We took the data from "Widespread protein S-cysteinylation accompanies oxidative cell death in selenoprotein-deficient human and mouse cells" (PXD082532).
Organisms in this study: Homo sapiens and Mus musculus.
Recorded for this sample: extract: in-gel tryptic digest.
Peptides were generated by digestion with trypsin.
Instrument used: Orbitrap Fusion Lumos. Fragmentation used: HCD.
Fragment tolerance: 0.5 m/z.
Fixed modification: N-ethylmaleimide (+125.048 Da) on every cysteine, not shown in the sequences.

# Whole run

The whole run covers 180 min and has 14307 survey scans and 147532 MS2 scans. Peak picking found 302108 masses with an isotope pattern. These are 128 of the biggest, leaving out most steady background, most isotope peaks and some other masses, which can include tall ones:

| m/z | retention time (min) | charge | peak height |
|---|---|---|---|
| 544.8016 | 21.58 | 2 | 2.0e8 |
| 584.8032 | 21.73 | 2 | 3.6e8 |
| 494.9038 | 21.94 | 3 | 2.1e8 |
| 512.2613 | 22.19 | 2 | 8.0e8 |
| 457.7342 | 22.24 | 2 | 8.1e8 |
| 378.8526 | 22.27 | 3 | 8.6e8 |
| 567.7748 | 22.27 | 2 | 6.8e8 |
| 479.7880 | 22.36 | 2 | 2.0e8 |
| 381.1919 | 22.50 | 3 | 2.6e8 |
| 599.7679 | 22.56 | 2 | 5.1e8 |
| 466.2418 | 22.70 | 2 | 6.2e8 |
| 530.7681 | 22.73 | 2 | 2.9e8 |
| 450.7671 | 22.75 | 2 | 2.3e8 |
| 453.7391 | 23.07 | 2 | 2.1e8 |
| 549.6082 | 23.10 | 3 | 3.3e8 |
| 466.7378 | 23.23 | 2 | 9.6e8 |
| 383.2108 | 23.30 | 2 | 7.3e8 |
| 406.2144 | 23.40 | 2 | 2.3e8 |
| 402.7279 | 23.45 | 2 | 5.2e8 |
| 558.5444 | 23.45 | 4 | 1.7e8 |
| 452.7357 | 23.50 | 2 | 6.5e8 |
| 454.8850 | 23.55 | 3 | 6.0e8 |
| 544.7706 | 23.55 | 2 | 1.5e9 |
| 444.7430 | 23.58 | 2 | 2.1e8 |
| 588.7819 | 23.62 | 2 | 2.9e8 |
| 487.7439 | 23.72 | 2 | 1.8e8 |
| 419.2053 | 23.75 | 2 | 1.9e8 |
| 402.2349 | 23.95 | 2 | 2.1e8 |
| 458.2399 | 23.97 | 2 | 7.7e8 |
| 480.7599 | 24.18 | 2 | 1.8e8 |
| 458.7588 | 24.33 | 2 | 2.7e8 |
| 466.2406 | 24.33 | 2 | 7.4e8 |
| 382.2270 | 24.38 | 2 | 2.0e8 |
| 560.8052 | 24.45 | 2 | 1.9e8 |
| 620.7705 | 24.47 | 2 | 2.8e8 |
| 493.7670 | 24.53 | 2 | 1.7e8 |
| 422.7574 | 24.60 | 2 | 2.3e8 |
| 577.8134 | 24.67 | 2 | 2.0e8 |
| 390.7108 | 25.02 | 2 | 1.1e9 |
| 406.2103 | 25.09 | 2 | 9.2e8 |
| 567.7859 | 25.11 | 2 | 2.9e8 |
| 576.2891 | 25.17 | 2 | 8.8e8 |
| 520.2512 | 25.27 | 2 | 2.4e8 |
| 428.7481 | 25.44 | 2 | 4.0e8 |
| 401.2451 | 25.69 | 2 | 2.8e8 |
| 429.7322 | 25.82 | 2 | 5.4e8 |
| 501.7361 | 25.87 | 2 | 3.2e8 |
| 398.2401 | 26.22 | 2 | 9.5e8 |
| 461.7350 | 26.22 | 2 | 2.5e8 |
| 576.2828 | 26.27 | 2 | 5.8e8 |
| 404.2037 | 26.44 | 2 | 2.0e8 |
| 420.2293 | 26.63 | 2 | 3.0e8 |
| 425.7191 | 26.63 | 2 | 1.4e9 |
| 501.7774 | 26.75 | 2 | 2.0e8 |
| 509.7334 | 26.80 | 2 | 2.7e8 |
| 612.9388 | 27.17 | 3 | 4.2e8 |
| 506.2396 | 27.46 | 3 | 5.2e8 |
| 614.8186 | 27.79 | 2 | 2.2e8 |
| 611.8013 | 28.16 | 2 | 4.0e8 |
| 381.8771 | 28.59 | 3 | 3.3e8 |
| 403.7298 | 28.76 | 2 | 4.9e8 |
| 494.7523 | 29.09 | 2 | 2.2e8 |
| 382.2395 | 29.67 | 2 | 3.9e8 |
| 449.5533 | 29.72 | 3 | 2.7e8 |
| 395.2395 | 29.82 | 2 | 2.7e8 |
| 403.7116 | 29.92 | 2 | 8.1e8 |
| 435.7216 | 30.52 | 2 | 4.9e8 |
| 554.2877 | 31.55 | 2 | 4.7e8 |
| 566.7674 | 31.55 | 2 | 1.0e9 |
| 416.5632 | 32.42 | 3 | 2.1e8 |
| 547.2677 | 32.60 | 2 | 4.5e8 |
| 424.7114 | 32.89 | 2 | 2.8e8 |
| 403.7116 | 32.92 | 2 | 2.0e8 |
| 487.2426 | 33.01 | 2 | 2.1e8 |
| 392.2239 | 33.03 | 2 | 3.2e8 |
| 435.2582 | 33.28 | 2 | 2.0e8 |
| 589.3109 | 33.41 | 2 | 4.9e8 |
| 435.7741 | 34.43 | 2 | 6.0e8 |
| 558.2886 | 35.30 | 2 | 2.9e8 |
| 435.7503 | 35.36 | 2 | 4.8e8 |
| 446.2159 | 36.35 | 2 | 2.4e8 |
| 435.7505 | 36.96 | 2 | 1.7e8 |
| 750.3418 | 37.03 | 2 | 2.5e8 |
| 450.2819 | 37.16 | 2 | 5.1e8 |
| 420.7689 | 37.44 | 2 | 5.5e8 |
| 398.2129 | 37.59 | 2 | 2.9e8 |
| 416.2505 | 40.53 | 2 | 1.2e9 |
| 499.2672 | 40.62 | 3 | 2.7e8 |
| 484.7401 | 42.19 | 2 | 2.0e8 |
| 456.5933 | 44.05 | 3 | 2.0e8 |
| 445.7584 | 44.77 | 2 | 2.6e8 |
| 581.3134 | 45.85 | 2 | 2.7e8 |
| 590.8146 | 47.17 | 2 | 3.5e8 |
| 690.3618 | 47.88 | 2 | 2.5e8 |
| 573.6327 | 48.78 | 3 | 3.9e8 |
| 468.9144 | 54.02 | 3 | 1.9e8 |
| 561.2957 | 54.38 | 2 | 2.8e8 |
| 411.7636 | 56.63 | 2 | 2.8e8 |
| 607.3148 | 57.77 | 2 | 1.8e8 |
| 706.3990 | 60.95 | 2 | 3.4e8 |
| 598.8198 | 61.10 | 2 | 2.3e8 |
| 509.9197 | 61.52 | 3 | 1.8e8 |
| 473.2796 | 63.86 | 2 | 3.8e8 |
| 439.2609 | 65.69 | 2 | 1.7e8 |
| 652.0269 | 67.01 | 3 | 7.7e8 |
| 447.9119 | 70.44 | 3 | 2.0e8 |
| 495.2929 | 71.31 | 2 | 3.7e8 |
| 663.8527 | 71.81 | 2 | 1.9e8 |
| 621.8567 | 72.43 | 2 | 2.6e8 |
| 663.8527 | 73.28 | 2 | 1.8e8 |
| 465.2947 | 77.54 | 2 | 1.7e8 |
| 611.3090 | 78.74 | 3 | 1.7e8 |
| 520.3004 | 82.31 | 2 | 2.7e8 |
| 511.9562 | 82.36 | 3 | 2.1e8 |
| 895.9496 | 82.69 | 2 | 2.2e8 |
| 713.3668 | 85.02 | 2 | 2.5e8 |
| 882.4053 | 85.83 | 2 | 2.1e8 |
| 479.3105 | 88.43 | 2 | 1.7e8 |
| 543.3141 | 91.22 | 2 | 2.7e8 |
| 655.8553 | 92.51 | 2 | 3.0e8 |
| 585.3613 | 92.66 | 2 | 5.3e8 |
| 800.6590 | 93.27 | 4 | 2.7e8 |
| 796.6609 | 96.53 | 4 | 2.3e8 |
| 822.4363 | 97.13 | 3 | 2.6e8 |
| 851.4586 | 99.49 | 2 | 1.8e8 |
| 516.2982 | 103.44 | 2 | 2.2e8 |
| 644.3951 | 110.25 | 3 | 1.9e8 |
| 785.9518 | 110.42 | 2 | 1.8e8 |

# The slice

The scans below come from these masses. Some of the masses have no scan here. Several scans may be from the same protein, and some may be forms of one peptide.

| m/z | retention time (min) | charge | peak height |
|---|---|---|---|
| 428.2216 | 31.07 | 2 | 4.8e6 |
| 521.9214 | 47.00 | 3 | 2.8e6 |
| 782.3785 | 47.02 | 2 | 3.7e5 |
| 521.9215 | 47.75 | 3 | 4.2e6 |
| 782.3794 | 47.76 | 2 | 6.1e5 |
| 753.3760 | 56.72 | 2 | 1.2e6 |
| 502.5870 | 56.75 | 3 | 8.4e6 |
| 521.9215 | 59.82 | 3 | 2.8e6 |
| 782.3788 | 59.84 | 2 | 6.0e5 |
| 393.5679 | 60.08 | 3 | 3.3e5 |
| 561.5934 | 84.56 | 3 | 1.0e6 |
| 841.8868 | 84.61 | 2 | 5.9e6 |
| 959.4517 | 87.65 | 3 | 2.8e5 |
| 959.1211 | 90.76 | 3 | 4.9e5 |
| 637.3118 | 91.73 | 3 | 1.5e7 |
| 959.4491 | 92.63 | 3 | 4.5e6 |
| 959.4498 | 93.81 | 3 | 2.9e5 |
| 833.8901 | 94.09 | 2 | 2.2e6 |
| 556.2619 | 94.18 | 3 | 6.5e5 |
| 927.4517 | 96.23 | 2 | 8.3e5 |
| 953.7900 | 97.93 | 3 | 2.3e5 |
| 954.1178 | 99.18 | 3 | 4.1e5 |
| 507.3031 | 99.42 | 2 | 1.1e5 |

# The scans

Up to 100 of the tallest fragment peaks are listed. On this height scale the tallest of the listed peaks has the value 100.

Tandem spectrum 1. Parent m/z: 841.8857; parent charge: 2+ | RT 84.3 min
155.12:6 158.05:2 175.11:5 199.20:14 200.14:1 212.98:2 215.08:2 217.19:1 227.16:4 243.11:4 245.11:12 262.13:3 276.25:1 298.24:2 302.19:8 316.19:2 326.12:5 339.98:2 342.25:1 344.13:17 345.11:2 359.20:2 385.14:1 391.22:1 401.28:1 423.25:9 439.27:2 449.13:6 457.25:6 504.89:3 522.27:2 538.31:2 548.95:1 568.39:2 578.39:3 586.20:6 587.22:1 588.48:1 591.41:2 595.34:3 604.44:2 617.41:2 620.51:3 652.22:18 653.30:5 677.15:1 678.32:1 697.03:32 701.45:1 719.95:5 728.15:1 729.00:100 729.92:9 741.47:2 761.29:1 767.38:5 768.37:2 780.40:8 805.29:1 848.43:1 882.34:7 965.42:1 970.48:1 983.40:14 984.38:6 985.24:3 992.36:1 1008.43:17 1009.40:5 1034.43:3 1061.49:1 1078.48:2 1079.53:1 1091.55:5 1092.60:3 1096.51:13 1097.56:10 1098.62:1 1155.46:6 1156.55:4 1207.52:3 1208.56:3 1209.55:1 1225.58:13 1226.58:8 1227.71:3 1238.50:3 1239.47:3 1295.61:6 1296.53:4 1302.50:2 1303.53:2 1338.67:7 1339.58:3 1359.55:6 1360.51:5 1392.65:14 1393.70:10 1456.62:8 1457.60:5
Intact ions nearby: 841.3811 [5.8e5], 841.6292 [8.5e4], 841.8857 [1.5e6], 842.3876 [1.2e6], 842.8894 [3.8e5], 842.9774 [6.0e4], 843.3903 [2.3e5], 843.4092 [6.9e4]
Labelled peaks:
158.05  y1-NH3+
175.11  y1+
199.20  a2+
227.16  b2+
423.25  y3+
504.89  y8++
538.31  y4+
595.34  y5+
652.22  y6+
653.30  y6+ isotope
729.00  y12++
780.40  y7+
1008.43  y8+
1009.40  y8+ isotope
1155.46  y9+
1156.55  y9+ isotope
1302.50  y10+
1303.53  y10+ isotope
1359.55  y11+
1360.51  y11+ isotope
1456.62  y12+
1457.60  y12+ isotope
Matches: {"IIPGFM[+15.9949]CQGGDFTR": "99%"}
Protein: Peptidyl-prolyl cis-trans isomerase A (PPIA, P62937, Homo sapiens) (or a close relative)

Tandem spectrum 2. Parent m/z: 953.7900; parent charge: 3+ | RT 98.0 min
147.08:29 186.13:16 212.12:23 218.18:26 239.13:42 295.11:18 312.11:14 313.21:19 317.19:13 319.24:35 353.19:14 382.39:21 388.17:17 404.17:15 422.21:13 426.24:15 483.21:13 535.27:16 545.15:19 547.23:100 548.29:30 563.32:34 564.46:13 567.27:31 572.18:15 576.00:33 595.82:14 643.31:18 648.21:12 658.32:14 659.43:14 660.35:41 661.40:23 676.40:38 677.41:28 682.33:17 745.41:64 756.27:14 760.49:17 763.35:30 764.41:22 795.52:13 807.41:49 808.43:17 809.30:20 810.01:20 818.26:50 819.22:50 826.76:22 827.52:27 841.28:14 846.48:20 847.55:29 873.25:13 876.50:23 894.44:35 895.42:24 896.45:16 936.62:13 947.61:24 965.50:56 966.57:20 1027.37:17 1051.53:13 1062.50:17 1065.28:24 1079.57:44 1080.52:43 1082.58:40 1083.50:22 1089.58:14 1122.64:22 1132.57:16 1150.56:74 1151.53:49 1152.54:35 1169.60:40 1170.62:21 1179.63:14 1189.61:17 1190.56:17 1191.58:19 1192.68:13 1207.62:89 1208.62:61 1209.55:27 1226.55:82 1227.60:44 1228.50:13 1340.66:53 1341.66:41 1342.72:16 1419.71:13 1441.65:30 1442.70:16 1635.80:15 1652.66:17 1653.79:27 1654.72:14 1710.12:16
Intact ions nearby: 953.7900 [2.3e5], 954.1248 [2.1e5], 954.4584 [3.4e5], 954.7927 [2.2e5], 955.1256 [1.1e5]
Labelled peaks:
147.08  y1+
218.18  y2+
239.13  b2+
319.24  y3+
382.39  b8++
422.21  a5+
483.21  b10++
535.27  a6+
547.23  y4+
548.29  y4+ isotope
563.32  b6+
564.46  b6+ isotope
576.00  b12++
643.31  y5-NH3+
658.32  b7-H2O+
660.35  y5+
661.40  y5+ isotope
676.40  b7+
745.41  b8-H2O+
760.49  b16++
763.35  b8+
807.41  y6+
808.43  y6+ isotope
826.76  y14++
876.50  b9-H2O+
894.44  b9+
895.42  b9+ isotope
965.50  b10+
966.57  b10+ isotope
1051.53  a11+
1062.50  b11-NH3+
1079.57  b11+
1082.58  y8+
1083.50  y8+ isotope
1122.64  a12+
1132.57  b12-H2O+
1150.56  b12+
1151.53  b12+ isotope
1169.60  y9+
1170.62  y9+ isotope
1189.61  b13-H2O+
1207.62  b13+
1208.62  b13+ isotope
1226.55  y10+
1227.60  y10+ isotope
1340.66  y11+
1341.66  y11+ isotope
1441.65  y12+
1442.70  y12+ isotope
1635.80  y14-NH3+
1652.66  y14+
Matches: {"HTGPGILSMANAGPNTNGSQFFICTAK": "99%"}
Protein: Peptidyl-prolyl cis-trans isomerase A (PPIA, P62937, Homo sapiens)

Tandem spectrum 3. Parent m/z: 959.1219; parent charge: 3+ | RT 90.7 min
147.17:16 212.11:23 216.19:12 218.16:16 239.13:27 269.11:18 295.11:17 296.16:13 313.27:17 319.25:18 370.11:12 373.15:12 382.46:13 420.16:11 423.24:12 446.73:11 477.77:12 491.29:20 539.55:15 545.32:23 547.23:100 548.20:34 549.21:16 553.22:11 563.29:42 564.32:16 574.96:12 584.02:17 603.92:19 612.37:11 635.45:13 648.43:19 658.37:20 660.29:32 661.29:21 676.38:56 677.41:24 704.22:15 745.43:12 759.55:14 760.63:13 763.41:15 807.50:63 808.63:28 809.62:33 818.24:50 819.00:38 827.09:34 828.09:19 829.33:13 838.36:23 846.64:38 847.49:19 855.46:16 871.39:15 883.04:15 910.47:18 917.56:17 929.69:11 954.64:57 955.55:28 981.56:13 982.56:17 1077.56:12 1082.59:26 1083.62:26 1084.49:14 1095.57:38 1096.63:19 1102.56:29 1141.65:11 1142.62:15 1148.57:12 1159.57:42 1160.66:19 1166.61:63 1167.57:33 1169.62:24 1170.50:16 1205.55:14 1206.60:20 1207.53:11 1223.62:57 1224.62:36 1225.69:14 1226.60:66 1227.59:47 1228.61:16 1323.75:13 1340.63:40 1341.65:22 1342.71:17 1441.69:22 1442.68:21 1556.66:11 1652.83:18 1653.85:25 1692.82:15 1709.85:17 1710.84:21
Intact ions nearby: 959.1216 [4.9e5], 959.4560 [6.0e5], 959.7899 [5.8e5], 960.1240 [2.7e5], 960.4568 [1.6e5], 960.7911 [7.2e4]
Compared with scan 2, the neutral mass is about 16.00 Da heavier. Recurring here: scan 2's y6+, y8+, y9+, y10+, y11+, y12+, y14+ and y14++. Moved by the same mass, divided by the ion's charge: that scan's b9+ to 910.47, b10+ to 981.56, b10++ to 491.29, b11+ to 1095.57, b12+ to 1166.61.
Labelled peaks:
147.17  y1+
218.16  y2+
239.13  b2+
319.25  y3+
382.46  b8++
477.77  y7++
491.29  b10++
545.32  b6-H2O+
547.23  y4+
548.20  y4+ isotope
563.29  b6+
564.32  b6+ isotope
584.02  b12++
612.37  b13++
648.43  a7+
658.37  b7-H2O+
660.29  y5+
676.38  b7+
677.41  b7+ isotope
745.43  b8-H2O+
759.55  b16-H2O++
763.41  b8+
807.50  y6+
808.63  y6+ isotope
827.09  y14++
855.46  y15++
910.47  b9+
954.64  y7+
955.55  y7+ isotope
981.56  b10+
1077.56  b11-H2O+
1082.59  y8+
1095.57  b11+
1096.63  b11+ isotope
1166.61  b12+
1167.57  b12+ isotope
1169.62  y9+
1170.50  y9+ isotope
1223.62  b13+
1224.62  b13+ isotope
1226.60  y10+
1227.59  y10+ isotope
1340.63  y11+
1341.65  y11+ isotope
1441.69  y12+
1442.68  y12+ isotope
1652.83  y14+
1692.82  y15-NH3+
1709.85  y15+
1710.84  y15+ isotope
Matches: {"HTGPGILSM[+15.9949]ANAGPNTNGSQFFICTAK": "99%"}
Protein: Peptidyl-prolyl cis-trans isomerase A (PPIA, P62937, Homo sapiens)

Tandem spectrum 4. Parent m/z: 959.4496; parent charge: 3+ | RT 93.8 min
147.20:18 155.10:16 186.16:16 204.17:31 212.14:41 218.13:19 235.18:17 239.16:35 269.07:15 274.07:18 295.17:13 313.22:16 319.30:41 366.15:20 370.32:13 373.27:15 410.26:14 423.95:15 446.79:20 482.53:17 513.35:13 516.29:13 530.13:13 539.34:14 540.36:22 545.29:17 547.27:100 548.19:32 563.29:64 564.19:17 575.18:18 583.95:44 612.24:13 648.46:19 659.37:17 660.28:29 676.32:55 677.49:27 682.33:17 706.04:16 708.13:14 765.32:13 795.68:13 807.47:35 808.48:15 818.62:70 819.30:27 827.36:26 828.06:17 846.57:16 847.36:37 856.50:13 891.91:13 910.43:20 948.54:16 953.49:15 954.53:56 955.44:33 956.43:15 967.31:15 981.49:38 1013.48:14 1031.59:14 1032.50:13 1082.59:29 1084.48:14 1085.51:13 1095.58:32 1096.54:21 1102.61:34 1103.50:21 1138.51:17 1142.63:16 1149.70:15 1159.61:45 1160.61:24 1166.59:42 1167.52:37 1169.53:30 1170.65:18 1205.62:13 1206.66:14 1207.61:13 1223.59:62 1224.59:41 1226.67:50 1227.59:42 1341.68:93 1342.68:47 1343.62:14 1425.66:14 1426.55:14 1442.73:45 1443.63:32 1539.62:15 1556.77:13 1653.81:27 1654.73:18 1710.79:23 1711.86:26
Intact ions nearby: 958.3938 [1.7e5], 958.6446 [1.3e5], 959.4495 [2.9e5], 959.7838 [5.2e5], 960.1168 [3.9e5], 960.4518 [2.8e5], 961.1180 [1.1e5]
Against scan 3, the neutral mass is about 0.98 Da heavier. The peaks in common include scan 3's y4+, y5+, y6+, y7+, y8+, y9+, y10+ and y14++.
Labelled peaks:
147.20  y1+
218.13  y2+
239.16  b2+
319.30  y3+
545.29  b6-H2O+
547.27  y4+
548.19  y4+ isotope
563.29  b6+
564.19  b6+ isotope
583.95  b12++
612.24  b13++
648.46  a7+
660.28  y5+
676.32  b7+
677.49  b7+ isotope
807.47  y6+
808.48  y6+ isotope
827.36  y14++
910.43  b9+
948.54  y17++
954.53  y7+
955.44  y7+ isotope
981.49  b10+
1082.59  y8+
1095.58  b11+
1096.54  b11+ isotope
1166.59  b12+
1167.52  b12+ isotope
1169.53  y9+
1170.65  y9+ isotope
1223.59  b13+
1224.59  b13+ isotope
1226.67  y10+
1227.59  y10+ isotope
1341.68  y11+
1342.68  y11+ isotope
1425.66  y12-NH3+
1426.55  y12-NH3+ isotope
1442.73  y12+
1443.63  y12+ isotope
1556.77  y13+
1653.81  y14+
1654.73  y14+ isotope
1710.79  y15+
1711.86  y15+ isotope
Matches: {"HTGPGILSM[+15.9949]ANAGPNTN[+0.9840]GSQFFICTAK": "95%"}
Protein: Peptidyl-prolyl cis-trans isomerase A (PPIA, P62937, Homo sapiens)

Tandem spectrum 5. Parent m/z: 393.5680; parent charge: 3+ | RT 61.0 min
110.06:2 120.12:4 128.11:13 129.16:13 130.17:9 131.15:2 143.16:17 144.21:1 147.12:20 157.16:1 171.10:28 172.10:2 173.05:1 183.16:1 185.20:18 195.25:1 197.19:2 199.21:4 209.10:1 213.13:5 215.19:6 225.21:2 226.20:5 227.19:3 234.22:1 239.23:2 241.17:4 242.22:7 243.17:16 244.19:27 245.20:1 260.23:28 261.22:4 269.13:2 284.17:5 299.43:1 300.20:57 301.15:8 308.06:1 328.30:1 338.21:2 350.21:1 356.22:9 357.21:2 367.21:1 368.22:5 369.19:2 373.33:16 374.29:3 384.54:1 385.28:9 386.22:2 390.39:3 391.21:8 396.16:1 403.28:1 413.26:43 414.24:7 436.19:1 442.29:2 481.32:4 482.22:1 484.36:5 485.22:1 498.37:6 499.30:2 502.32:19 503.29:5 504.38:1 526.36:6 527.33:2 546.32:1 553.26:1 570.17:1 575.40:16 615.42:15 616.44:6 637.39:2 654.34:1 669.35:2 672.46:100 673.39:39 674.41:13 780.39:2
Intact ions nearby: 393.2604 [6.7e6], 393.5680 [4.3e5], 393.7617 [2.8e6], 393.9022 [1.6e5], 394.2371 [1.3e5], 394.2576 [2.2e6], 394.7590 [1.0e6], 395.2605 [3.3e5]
Labelled peaks:
129.16  y1-H2O+
143.16  a2+
147.12  y1+
171.10  b2+
242.22  y2-H2O+
243.17  y2-NH3+ or y5++
260.23  y2+
284.17  b3+
300.20  y3-NH3+
391.21  y9++
Matches: {"GLLGGAPAGAPGIK": "25%", "RRVNHTLGPK with an M+1 precursor": "15%"}
Different peptides fit this precursor.
Protein: Uncharacterized protein (C230012O17Rik, Q3U5A8, Mus musculus), if the peptide is right

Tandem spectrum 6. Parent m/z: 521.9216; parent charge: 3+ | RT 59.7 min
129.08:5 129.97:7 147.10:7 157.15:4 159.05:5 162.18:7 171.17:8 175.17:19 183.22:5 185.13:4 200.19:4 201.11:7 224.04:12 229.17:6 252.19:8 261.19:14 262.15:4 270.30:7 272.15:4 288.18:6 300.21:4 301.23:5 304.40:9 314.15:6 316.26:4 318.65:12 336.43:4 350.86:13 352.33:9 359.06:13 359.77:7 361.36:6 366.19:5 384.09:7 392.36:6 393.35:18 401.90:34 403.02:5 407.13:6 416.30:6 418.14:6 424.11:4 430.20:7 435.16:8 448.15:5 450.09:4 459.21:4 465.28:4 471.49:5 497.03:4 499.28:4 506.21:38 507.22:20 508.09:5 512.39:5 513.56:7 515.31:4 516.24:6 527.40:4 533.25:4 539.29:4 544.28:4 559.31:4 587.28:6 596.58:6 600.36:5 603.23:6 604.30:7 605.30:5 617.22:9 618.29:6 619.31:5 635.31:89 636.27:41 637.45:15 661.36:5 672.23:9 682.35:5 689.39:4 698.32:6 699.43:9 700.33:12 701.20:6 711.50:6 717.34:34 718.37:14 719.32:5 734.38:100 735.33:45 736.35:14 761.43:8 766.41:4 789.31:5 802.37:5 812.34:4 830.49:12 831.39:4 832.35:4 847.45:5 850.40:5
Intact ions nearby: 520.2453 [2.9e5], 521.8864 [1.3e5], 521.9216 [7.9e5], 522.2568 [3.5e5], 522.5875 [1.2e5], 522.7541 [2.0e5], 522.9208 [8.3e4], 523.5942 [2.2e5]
Labelled peaks:
175.17  y1+
252.19  b2-H2O+
270.30  b2+
435.16  y3+
506.21  y4+
603.23  b5+
617.22  y5-H2O+
635.31  y5+
636.27  y5+ isotope
700.33  b6-NH3+
701.20  b6-NH3+ isotope
717.34  b6+
718.37  b6+ isotope
734.38  y6+
735.33  y6+ isotope
830.49  b7+
831.39  b7+ isotope
847.45  y7+
Matches: {"[+42.0106]-VKEGM[+15.9949]NIVEAMER": "85%"}
Protein: Peptidyl-prolyl cis-trans isomerase A (PPIA, P62937, Homo sapiens)

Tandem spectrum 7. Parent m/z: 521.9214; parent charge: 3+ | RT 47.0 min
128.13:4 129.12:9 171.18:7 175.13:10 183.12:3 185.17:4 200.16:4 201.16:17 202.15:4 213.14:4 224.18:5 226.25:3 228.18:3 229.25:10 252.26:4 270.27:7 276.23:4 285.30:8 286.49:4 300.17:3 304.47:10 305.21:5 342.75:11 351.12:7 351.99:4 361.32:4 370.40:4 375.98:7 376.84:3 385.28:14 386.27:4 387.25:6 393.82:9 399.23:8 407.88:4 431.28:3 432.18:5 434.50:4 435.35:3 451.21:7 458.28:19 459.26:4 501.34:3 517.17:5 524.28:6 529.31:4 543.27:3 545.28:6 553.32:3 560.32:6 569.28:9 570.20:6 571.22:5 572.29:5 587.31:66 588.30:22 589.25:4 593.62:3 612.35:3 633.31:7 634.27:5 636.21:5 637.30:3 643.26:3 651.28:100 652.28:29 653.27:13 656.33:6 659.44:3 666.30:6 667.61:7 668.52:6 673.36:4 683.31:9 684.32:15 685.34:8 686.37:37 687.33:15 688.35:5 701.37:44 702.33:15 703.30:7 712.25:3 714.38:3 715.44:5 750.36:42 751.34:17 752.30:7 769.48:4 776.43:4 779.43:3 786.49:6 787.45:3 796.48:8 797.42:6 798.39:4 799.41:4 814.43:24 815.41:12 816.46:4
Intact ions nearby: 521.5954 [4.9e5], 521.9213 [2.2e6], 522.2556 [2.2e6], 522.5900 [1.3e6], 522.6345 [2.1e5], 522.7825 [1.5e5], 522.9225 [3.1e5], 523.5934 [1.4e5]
Labelled peaks:
175.13  y1+
270.27  b2+
399.23  b3+
451.21  y3+
569.28  b5-H2O+
587.31  b5+
588.30  b5+ isotope
633.31  y5-H2O+
651.28  y5+
652.28  y5+ isotope
683.31  b6-H2O+
684.32  b6-NH3+
685.34  b6-NH3+ isotope
686.37  b12-H2O++
701.37  b6+
702.33  b6+ isotope
750.36  y6+
751.34  y6+ isotope
814.43  b7+
815.41  b7+ isotope
Matches: {"[+42.0106]-VKEGMNIVEAM[+15.9949]ER": "90%"}
Protein: Peptidyl-prolyl cis-trans isomerase A (PPIA, P62937, Homo sapiens)

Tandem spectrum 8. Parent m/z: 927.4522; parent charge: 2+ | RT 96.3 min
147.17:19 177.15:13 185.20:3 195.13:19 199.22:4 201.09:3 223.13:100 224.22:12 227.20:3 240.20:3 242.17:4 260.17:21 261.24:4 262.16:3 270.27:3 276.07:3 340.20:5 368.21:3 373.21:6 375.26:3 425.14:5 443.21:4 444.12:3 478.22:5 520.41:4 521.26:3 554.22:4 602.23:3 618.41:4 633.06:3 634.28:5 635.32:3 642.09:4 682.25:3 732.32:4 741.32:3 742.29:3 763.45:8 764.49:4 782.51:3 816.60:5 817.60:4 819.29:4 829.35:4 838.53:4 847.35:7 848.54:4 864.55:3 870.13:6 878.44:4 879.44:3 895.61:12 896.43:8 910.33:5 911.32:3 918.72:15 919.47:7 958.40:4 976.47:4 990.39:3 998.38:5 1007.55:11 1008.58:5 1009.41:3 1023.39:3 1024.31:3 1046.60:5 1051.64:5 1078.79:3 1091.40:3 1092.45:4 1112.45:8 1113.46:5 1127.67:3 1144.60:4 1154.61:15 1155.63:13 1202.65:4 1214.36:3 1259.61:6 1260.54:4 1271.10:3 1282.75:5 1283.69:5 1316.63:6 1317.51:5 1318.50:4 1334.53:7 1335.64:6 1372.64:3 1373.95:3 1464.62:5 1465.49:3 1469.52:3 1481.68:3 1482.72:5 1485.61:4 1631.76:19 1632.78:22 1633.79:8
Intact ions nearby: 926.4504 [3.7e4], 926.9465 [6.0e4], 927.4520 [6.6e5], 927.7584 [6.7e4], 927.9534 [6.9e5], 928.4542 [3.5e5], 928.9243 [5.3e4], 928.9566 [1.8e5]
Labelled peaks: none made
Matches: unassigned

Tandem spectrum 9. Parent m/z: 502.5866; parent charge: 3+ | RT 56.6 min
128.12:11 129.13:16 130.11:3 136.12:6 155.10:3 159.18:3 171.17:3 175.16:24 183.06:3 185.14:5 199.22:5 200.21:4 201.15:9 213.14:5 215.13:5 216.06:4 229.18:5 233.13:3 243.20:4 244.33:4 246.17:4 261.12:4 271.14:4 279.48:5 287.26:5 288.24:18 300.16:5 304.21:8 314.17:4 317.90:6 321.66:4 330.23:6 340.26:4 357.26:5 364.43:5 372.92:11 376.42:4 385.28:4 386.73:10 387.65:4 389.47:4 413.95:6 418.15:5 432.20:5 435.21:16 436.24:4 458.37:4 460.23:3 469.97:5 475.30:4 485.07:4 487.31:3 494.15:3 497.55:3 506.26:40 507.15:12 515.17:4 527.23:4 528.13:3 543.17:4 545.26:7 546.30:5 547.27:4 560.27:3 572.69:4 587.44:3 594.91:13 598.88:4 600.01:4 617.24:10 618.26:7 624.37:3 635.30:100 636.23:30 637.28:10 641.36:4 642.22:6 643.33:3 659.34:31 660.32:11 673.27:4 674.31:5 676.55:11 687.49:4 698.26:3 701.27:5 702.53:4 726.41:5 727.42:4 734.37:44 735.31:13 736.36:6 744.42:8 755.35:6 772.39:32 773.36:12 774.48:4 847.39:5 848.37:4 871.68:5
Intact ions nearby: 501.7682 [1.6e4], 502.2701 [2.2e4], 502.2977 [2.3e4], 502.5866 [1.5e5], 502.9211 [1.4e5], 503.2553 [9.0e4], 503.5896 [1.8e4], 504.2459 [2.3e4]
Relative to scan 6, this peptide measures about 58.01 Da lighter. Shared peaks include scan 6's y1+, y3+, y4+, y5+, y6+ and y7+. Moved by the same mass: that scan's b5+ to 545.26, b6+ to 659.34, b7+ to 772.39.
Labelled peaks:
175.16  y1+
304.21  y2+
357.26  b3+
386.73  b7++
435.21  y3+
506.26  y4+
507.15  y4+ isotope
545.26  b5+
617.24  y5-H2O+
635.30  y5+
636.23  y5+ isotope
659.34  b6+
660.32  b6+ isotope
734.37  y6+
735.31  y6+ isotope
772.39  b7+
773.36  b7+ isotope
847.39  y7+
Matches: {"VKEGMNIVEAMER": "99%"}
Protein: Peptidyl-prolyl cis-trans isomerase A (PPIA, P62937, Homo sapiens)

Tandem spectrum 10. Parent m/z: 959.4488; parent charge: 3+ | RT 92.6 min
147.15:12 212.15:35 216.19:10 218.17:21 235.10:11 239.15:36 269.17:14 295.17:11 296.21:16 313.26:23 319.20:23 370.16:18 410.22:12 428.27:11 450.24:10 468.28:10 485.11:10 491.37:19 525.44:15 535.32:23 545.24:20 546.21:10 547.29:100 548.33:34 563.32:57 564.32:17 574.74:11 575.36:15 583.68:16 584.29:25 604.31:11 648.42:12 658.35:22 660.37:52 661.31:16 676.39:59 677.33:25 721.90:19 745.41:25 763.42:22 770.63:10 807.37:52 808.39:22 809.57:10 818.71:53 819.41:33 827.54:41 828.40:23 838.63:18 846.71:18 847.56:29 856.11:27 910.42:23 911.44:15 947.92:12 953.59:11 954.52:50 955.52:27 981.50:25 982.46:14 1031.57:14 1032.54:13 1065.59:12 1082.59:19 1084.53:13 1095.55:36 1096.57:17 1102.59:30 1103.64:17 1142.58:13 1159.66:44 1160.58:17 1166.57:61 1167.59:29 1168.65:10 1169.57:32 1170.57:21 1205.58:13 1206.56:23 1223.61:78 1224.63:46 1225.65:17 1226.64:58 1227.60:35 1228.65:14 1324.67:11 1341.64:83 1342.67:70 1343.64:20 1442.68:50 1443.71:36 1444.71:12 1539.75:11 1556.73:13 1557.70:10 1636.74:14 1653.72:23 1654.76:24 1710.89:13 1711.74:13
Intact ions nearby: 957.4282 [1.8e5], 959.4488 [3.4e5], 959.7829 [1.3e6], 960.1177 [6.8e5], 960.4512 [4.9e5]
The same precursor as scan 4. The peaks in common include that scan's y9+, y10+, y11+, y12+, y13+, y14+, y14++ and y15+.
Labelled peaks:
147.15  y1+
218.17  y2+
239.15  b2+
296.21  b3+
319.20  y3+
450.24  b5+
491.37  b10++
535.32  a6+
547.29  y4+
548.33  y4+ isotope
563.32  b6+
564.32  b6+ isotope
648.42  a7+
658.35  b7-H2O+
660.37  y5+
661.31  y5+ isotope
676.39  b7+
677.33  b7+ isotope
721.90  y12++
745.41  b8-H2O+
763.42  b8+
807.37  y6+
808.39  y6+ isotope
827.54  y14++
856.11  y15++
910.42  b9+
911.44  b9+ isotope
954.52  y7+
955.52  y7+ isotope
981.50  b10+
982.46  b10+ isotope
1082.59  y8+
1095.55  b11+
1096.57  b11+ isotope
1166.57  b12+
1167.59  b12+ isotope
1169.57  y9+
1170.57  y9+ isotope
1223.61  b13+
1224.63  b13+ isotope
1226.64  y10+
1227.60  y10+ isotope
1341.64  y11+
1342.67  y11+ isotope
1442.68  y12+
1443.71  y12+ isotope
1539.75  y13-NH3+
1556.73  y13+
1557.70  y13+ isotope
1636.74  y14-NH3+
1653.72  y14+
1654.76  y14+ isotope
1710.89  y15+
1711.74  y15+ isotope
Matches: {"HTGPGILSM[+15.9949]ANAGPNTN[+0.9840]GSQFFICTAK": "95%"}
Protein: Peptidyl-prolyl cis-trans isomerase A (PPIA, P62937, Homo sapiens)

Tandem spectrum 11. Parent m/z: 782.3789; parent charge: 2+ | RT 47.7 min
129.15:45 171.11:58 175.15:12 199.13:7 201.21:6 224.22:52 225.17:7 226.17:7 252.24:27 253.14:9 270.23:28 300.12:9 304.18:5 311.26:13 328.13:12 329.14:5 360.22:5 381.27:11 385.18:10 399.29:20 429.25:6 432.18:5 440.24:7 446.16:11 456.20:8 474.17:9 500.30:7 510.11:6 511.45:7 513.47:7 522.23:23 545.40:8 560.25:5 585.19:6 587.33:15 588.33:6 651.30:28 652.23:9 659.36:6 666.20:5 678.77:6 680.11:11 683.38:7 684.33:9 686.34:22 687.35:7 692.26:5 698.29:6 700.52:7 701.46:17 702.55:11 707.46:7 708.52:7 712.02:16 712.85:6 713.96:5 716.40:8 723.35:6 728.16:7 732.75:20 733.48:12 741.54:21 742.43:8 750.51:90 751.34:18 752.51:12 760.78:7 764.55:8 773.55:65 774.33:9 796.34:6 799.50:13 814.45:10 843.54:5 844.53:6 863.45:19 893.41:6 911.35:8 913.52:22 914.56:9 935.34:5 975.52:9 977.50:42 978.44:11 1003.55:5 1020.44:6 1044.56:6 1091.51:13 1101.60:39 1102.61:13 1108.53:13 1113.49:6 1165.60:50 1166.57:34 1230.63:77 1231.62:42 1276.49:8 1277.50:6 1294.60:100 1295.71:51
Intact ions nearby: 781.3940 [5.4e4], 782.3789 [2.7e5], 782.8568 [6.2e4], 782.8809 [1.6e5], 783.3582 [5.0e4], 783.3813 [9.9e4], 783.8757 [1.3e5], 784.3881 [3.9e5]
Same neutral mass as scan 7, in a different charge state. Recurring here: that scan's b2+, b3+, b5+, b6+, b7+, y1+, y5+ and y6+.
Labelled peaks:
175.15  y1+
252.24  b2-H2O+
270.23  b2+
304.18  y2+
381.27  b3-H2O+
399.29  b3+
456.20  b4+
522.23  y4+
587.33  b5+
588.33  b5+ isotope
651.30  y5+
652.23  y5+ isotope
683.38  b6-H2O+
684.33  b6-NH3+
701.46  b6+
712.02  y12++
750.51  y6+
751.34  y6+ isotope
773.55  precursor-H2O++
796.34  b7-H2O+
814.45  b7+
863.45  y7+
913.52  b8+
914.56  b8+ isotope
977.50  y8+
978.44  y8+ isotope
1091.51  y9-NH3+
1108.53  y9+
1113.49  b10+
1165.60  y10+
1166.57  y10+ isotope
1294.60  y11+
1295.71  y11+ isotope
Matches: {"[+42.0106]-VKEGMNIVEAM[+15.9949]ER": "85%"}
Protein: Peptidyl-prolyl cis-trans isomerase A (PPIA, P62937, Homo sapiens)

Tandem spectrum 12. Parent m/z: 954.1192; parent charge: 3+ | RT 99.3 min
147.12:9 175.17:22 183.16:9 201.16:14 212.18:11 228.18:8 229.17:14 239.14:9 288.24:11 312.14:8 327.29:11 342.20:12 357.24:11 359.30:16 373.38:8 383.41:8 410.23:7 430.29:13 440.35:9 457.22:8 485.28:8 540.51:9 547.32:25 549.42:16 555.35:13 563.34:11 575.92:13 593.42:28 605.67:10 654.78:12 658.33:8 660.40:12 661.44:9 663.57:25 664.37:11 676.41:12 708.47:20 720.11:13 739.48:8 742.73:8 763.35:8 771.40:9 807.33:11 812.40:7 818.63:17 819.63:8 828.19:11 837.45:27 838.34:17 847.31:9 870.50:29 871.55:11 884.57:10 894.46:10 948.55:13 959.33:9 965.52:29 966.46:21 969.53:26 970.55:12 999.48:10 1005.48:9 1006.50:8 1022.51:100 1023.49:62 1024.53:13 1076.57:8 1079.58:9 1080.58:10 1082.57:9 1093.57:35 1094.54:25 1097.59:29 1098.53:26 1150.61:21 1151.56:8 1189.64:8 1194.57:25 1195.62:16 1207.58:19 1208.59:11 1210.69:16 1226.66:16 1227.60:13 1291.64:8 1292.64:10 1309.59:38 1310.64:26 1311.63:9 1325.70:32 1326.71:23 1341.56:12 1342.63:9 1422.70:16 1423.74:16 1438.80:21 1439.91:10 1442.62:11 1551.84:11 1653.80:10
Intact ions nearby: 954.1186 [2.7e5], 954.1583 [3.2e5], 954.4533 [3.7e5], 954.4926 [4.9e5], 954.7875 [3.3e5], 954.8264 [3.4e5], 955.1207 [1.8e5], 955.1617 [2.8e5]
Relative to scan 2, this peptide measures about 0.99 Da heavier. Recurring here: scan 2's b12++, b13+, y1+, y4+, y5+, y6+, y8+ and y10+.
Labelled peaks:
147.12  y1+
201.16  y2-NH3+
239.14  b2+
540.51  b11++
547.32  y4+
563.34  b6+
575.92  b12++
658.33  b7-H2O+
660.40  y5+
676.41  b7+
763.35  b8+
807.33  y6+
894.46  b9+
965.52  b10+
966.46  b10+ isotope
1079.58  b11+
1082.57  y8+
1150.61  b12+
1151.56  b12+ isotope
1189.64  b13-H2O+
1207.58  b13+
1208.59  b13+ isotope
1226.66  y10+
1227.60  y10+ isotope
1341.56  y11+
1342.63  y11+ isotope
1442.62  y12+
1653.80  y14+
Matches: {"HTGPGILSMANAGPNTN[+0.9840]GSQFFICTAK": "95%"}
Protein: Peptidyl-prolyl cis-trans isomerase A (PPIA, P62937, Homo sapiens)

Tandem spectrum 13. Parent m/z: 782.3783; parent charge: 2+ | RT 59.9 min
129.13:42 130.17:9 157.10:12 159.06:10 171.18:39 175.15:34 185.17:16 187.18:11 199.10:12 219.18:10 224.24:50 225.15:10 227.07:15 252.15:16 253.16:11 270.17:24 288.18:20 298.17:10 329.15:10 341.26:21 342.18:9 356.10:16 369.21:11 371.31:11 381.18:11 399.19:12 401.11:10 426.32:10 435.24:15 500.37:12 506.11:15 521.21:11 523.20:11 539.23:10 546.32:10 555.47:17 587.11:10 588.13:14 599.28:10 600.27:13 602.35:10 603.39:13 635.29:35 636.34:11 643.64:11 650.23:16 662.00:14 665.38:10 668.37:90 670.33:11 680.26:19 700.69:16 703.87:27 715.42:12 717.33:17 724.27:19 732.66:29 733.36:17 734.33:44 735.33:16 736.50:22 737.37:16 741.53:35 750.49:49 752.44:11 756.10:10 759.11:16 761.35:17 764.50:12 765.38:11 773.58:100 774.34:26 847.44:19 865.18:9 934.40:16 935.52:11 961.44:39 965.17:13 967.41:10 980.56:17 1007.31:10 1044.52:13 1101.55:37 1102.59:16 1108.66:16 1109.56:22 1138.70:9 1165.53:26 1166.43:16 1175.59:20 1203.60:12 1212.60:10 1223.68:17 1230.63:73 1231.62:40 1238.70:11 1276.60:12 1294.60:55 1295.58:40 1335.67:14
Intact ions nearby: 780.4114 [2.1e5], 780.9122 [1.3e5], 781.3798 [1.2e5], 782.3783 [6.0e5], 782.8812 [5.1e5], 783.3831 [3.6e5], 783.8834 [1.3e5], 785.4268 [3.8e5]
Same neutral mass as scan 7, at another charge, but 13 min later. A modification may sit on another residue here, which would move the fragments between the two sites. Shared peaks include scan 7's b2+, b3+ and y1+.
Labelled peaks:
157.10  y1-H2O+
175.15  y1+
252.15  b2-H2O+
270.17  b2+
371.31  a3+
381.18  b3-H2O+
399.19  b3+
435.24  y3+
506.11  y4+
603.39  b5+
635.29  y5+
636.34  y5+ isotope
717.33  b6+
734.33  y6+
735.33  y6+ isotope
773.58  precursor-H2O++
847.44  y7+
961.44  y8+
1165.53  y10+
1166.43  y10+ isotope
1276.60  y11-H2O+
1294.60  y11+
1295.58  y11+ isotope
Matches: {"[+42.0106]-VKEGM[+15.9949]NIVEAMER": "50%", "VK[+42.0106]EGM[+15.9949]NIVEAMER": "35%"}
Localization is not certain.
Protein: Peptidyl-prolyl cis-trans isomerase A (PPIA, P62937, Homo sapiens)

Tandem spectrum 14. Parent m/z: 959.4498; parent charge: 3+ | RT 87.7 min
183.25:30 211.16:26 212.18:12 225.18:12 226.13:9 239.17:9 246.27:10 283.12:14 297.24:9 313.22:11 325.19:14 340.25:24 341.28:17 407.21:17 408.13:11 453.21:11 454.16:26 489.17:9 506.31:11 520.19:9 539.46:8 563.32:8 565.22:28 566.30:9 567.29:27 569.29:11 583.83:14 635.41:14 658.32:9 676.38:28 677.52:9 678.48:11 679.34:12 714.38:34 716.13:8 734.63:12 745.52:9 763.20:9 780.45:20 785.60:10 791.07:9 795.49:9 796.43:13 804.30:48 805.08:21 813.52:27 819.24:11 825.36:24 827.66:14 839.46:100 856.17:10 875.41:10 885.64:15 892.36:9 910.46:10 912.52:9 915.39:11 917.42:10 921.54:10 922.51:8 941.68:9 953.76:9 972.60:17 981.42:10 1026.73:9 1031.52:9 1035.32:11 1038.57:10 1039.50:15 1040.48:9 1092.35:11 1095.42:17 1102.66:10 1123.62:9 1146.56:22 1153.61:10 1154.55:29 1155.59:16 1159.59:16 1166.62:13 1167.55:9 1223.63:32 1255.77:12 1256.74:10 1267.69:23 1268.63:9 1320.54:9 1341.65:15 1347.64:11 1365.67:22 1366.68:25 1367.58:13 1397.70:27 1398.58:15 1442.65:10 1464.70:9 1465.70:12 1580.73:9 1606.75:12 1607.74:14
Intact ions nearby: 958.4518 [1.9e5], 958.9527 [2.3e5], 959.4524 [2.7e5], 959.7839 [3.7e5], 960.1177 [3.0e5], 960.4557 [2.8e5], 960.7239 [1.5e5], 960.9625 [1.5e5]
Same precursor as scan 4, but 6 min earlier. Recurring here: scan 4's b10+, b11+, b12+, b12++, b13+, y11+, y12+ and y14++.
Labelled peaks:
211.16  a2+
239.17  b2+
563.32  b6+
583.83  b12++
658.32  b7-H2O+
676.38  b7+
677.52  b7+ isotope
827.66  y14++
856.17  y15++
892.36  b9-H2O+
910.46  b9+
981.42  b10+
1095.42  b11+
1166.62  b12+
1167.55  b12+ isotope
1223.63  b13+
1320.54  b14+
1341.65  y11+
1365.67  b26++
1442.65  y12+
Matches: {"HTGPGILSM[+15.9949]ANAGPNTN[+0.9840]GSQFFICTAK": "85%", "HTGPGILSM[+15.9949]ANAGPNTNGSQ[+0.9840]FFICTAK": "10%"}
Localization is not certain.
Protein: Peptidyl-prolyl cis-trans isomerase A (PPIA, P62937, Homo sapiens)

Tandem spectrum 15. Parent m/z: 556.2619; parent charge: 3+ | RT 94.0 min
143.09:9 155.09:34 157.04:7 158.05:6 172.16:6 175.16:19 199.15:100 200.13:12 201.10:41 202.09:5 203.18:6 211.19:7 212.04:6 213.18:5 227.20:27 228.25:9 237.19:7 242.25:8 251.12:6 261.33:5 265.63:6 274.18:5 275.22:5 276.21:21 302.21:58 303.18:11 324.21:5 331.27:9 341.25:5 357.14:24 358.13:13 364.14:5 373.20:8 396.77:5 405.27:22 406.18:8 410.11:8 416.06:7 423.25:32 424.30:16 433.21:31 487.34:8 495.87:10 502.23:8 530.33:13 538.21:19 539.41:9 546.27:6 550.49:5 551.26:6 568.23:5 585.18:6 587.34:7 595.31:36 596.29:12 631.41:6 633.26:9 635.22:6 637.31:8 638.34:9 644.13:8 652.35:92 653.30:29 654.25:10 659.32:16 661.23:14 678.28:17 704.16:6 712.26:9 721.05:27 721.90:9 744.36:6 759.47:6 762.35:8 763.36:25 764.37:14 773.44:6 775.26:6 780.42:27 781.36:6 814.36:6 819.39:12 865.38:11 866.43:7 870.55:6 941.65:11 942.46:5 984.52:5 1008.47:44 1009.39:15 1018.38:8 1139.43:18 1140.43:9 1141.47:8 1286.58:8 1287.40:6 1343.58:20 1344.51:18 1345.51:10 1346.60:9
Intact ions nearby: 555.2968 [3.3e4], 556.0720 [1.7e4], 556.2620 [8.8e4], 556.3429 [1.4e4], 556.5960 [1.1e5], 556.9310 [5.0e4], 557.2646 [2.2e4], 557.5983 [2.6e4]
Relative to scan 1, the neutral mass is about 15.99 Da lighter. Shared peaks include scan 1's b2+, y1+, y3+, y4+, y5+, y6+, y7+ and y8+. Moved by the same mass, divided by the ion's charge: scan 1's y9+ to 1139.43, y10+ to 1286.58, y11+ to 1343.58, y12++ to 721.05.
Labelled peaks:
175.16  y1+
199.15  a2+
227.20  b2+
276.21  y2+
324.21  b3+
405.27  y3-H2O+
406.18  y3-H2O+ isotope
423.25  y3+
495.87  y8-H2O++
538.21  y4+
595.31  y5+
596.29  y5+ isotope
631.41  a6+
644.13  y10++
652.35  y6+
653.30  y6+ isotope
659.32  b6+
721.05  y12++
762.35  y7-H2O+
763.36  y7-NH3+
764.37  y7-NH3+ isotope
780.42  y7+
781.36  y7+ isotope
1008.47  y8+
1009.39  y8+ isotope
1139.43  y9+
1140.43  y9+ isotope
1286.58  y10+
1287.40  y10+ isotope
1343.58  y11+
1344.51  y11+ isotope
Matches: {"IIPGFMCQGGDFTR": "99%"}
Protein: Peptidyl-prolyl cis-trans isomerase A (PPIA, P62937, Homo sapiens) (or a close relative)

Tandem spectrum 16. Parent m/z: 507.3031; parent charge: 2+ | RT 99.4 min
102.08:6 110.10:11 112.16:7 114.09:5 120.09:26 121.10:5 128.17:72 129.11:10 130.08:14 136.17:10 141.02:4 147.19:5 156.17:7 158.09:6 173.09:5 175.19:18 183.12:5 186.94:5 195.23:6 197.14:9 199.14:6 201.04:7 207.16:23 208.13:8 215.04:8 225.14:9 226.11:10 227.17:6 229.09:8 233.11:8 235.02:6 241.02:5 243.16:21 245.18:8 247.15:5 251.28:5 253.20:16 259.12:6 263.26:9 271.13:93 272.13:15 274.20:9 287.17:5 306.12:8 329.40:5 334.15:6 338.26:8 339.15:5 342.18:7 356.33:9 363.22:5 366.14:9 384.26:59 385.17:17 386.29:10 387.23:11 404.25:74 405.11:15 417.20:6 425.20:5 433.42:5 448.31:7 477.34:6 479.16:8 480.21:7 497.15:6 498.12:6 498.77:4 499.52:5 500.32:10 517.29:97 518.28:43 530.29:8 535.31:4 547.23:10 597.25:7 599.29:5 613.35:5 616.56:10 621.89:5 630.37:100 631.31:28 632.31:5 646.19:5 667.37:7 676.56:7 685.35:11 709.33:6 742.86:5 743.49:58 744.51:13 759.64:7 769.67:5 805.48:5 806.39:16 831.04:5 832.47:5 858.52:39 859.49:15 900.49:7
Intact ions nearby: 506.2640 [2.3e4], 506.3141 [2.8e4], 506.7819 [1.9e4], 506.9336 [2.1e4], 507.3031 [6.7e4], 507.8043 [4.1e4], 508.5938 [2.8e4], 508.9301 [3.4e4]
Labelled peaks:
128.17  a1+
156.17  b1+
158.09  y1-NH3+
175.19  y1+
243.16  a2+
253.20  b2-H2O+
271.13  b2+
356.33  a3+
366.14  b3-H2O+
384.26  b3+
385.17  b3+ isotope
387.23  y4-NH3+
404.25  y4+
405.11  y4+ isotope
500.32  y5-NH3+
517.29  y5+
518.28  y5+ isotope
613.35  y6-NH3+
630.37  y6+
631.31  y6+ isotope
667.37  b6+
743.49  y7+
744.51  y7+ isotope
858.52  y8+
859.49  y8+ isotope
Matches: {"[+42.0106]-LDILLGTAR": "85%"}
Protein: Interleukin-1 receptor-associated kinase 1 (IRAK1, P51617, Homo sapiens)

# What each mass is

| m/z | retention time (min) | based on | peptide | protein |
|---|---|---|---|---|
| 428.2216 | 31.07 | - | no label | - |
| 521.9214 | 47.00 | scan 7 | [+42.0106]-VKEGMNIVEAM[+15.9949]ER | PPIA |
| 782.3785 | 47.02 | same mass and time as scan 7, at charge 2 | [+42.0106]-VKEGMNIVEAM[+15.9949]ER | PPIA |
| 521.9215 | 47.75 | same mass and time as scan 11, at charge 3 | [+42.0106]-VKEGMNIVEAM[+15.9949]ER | PPIA |
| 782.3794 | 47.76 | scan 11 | [+42.0106]-VKEGMNIVEAM[+15.9949]ER | PPIA |
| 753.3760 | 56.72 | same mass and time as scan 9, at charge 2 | VKEGMNIVEAMER | PPIA |
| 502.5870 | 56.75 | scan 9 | VKEGMNIVEAMER | PPIA |
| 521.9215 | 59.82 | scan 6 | [+42.0106]-VKEGM[+15.9949]NIVEAMER | PPIA |
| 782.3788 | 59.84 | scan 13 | [+42.0106]-VKEGM[+15.9949]NIVEAMER (site uncertain) | PPIA |
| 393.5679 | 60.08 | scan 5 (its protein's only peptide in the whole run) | GLLGGAPAGAPGIK (only a guess) | Uncharacterized protein (Q3U5A8), if the peptide is right (rests on one peptide) |
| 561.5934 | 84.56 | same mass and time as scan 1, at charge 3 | IIPGFM[+15.9949]CQGGDFTR | PPIA (or a close relative) |
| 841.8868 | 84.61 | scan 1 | IIPGFM[+15.9949]CQGGDFTR | PPIA (or a close relative) |
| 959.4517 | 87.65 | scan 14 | HTGPGILSM[+15.9949]ANAGPNTN[+0.9840]GSQFFICTAK (site uncertain) | PPIA |
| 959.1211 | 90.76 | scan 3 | HTGPGILSM[+15.9949]ANAGPNTNGSQFFICTAK | PPIA |
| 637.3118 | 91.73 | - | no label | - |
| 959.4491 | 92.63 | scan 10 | HTGPGILSM[+15.9949]ANAGPNTN[+0.9840]GSQFFICTAK | PPIA |
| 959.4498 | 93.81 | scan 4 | HTGPGILSM[+15.9949]ANAGPNTN[+0.9840]GSQFFICTAK | PPIA |
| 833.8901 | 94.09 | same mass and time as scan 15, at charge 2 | IIPGFMCQGGDFTR | PPIA (or a close relative) |
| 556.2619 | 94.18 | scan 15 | IIPGFMCQGGDFTR | PPIA (or a close relative) |
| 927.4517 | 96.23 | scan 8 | no label | - |
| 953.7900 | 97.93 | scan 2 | HTGPGILSMANAGPNTNGSQFFICTAK | PPIA |
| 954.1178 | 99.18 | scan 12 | HTGPGILSMANAGPNTN[+0.9840]GSQFFICTAK | PPIA |
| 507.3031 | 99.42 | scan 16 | [+42.0106]-LDILLGTAR | IRAK1 |

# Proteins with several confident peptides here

- Scans 1, 2, 3, 4, 6, 7, 9, 10, 11, 12, 13, 14 and 15: 3 peptides of Peptidyl-prolyl cis-trans isomerase A (PPIA, P62937, Homo sapiens). These scans cover residues 56-69, 92-118 and 132-144 of its 165 residues. 1 of the peptides could also come from a close relative.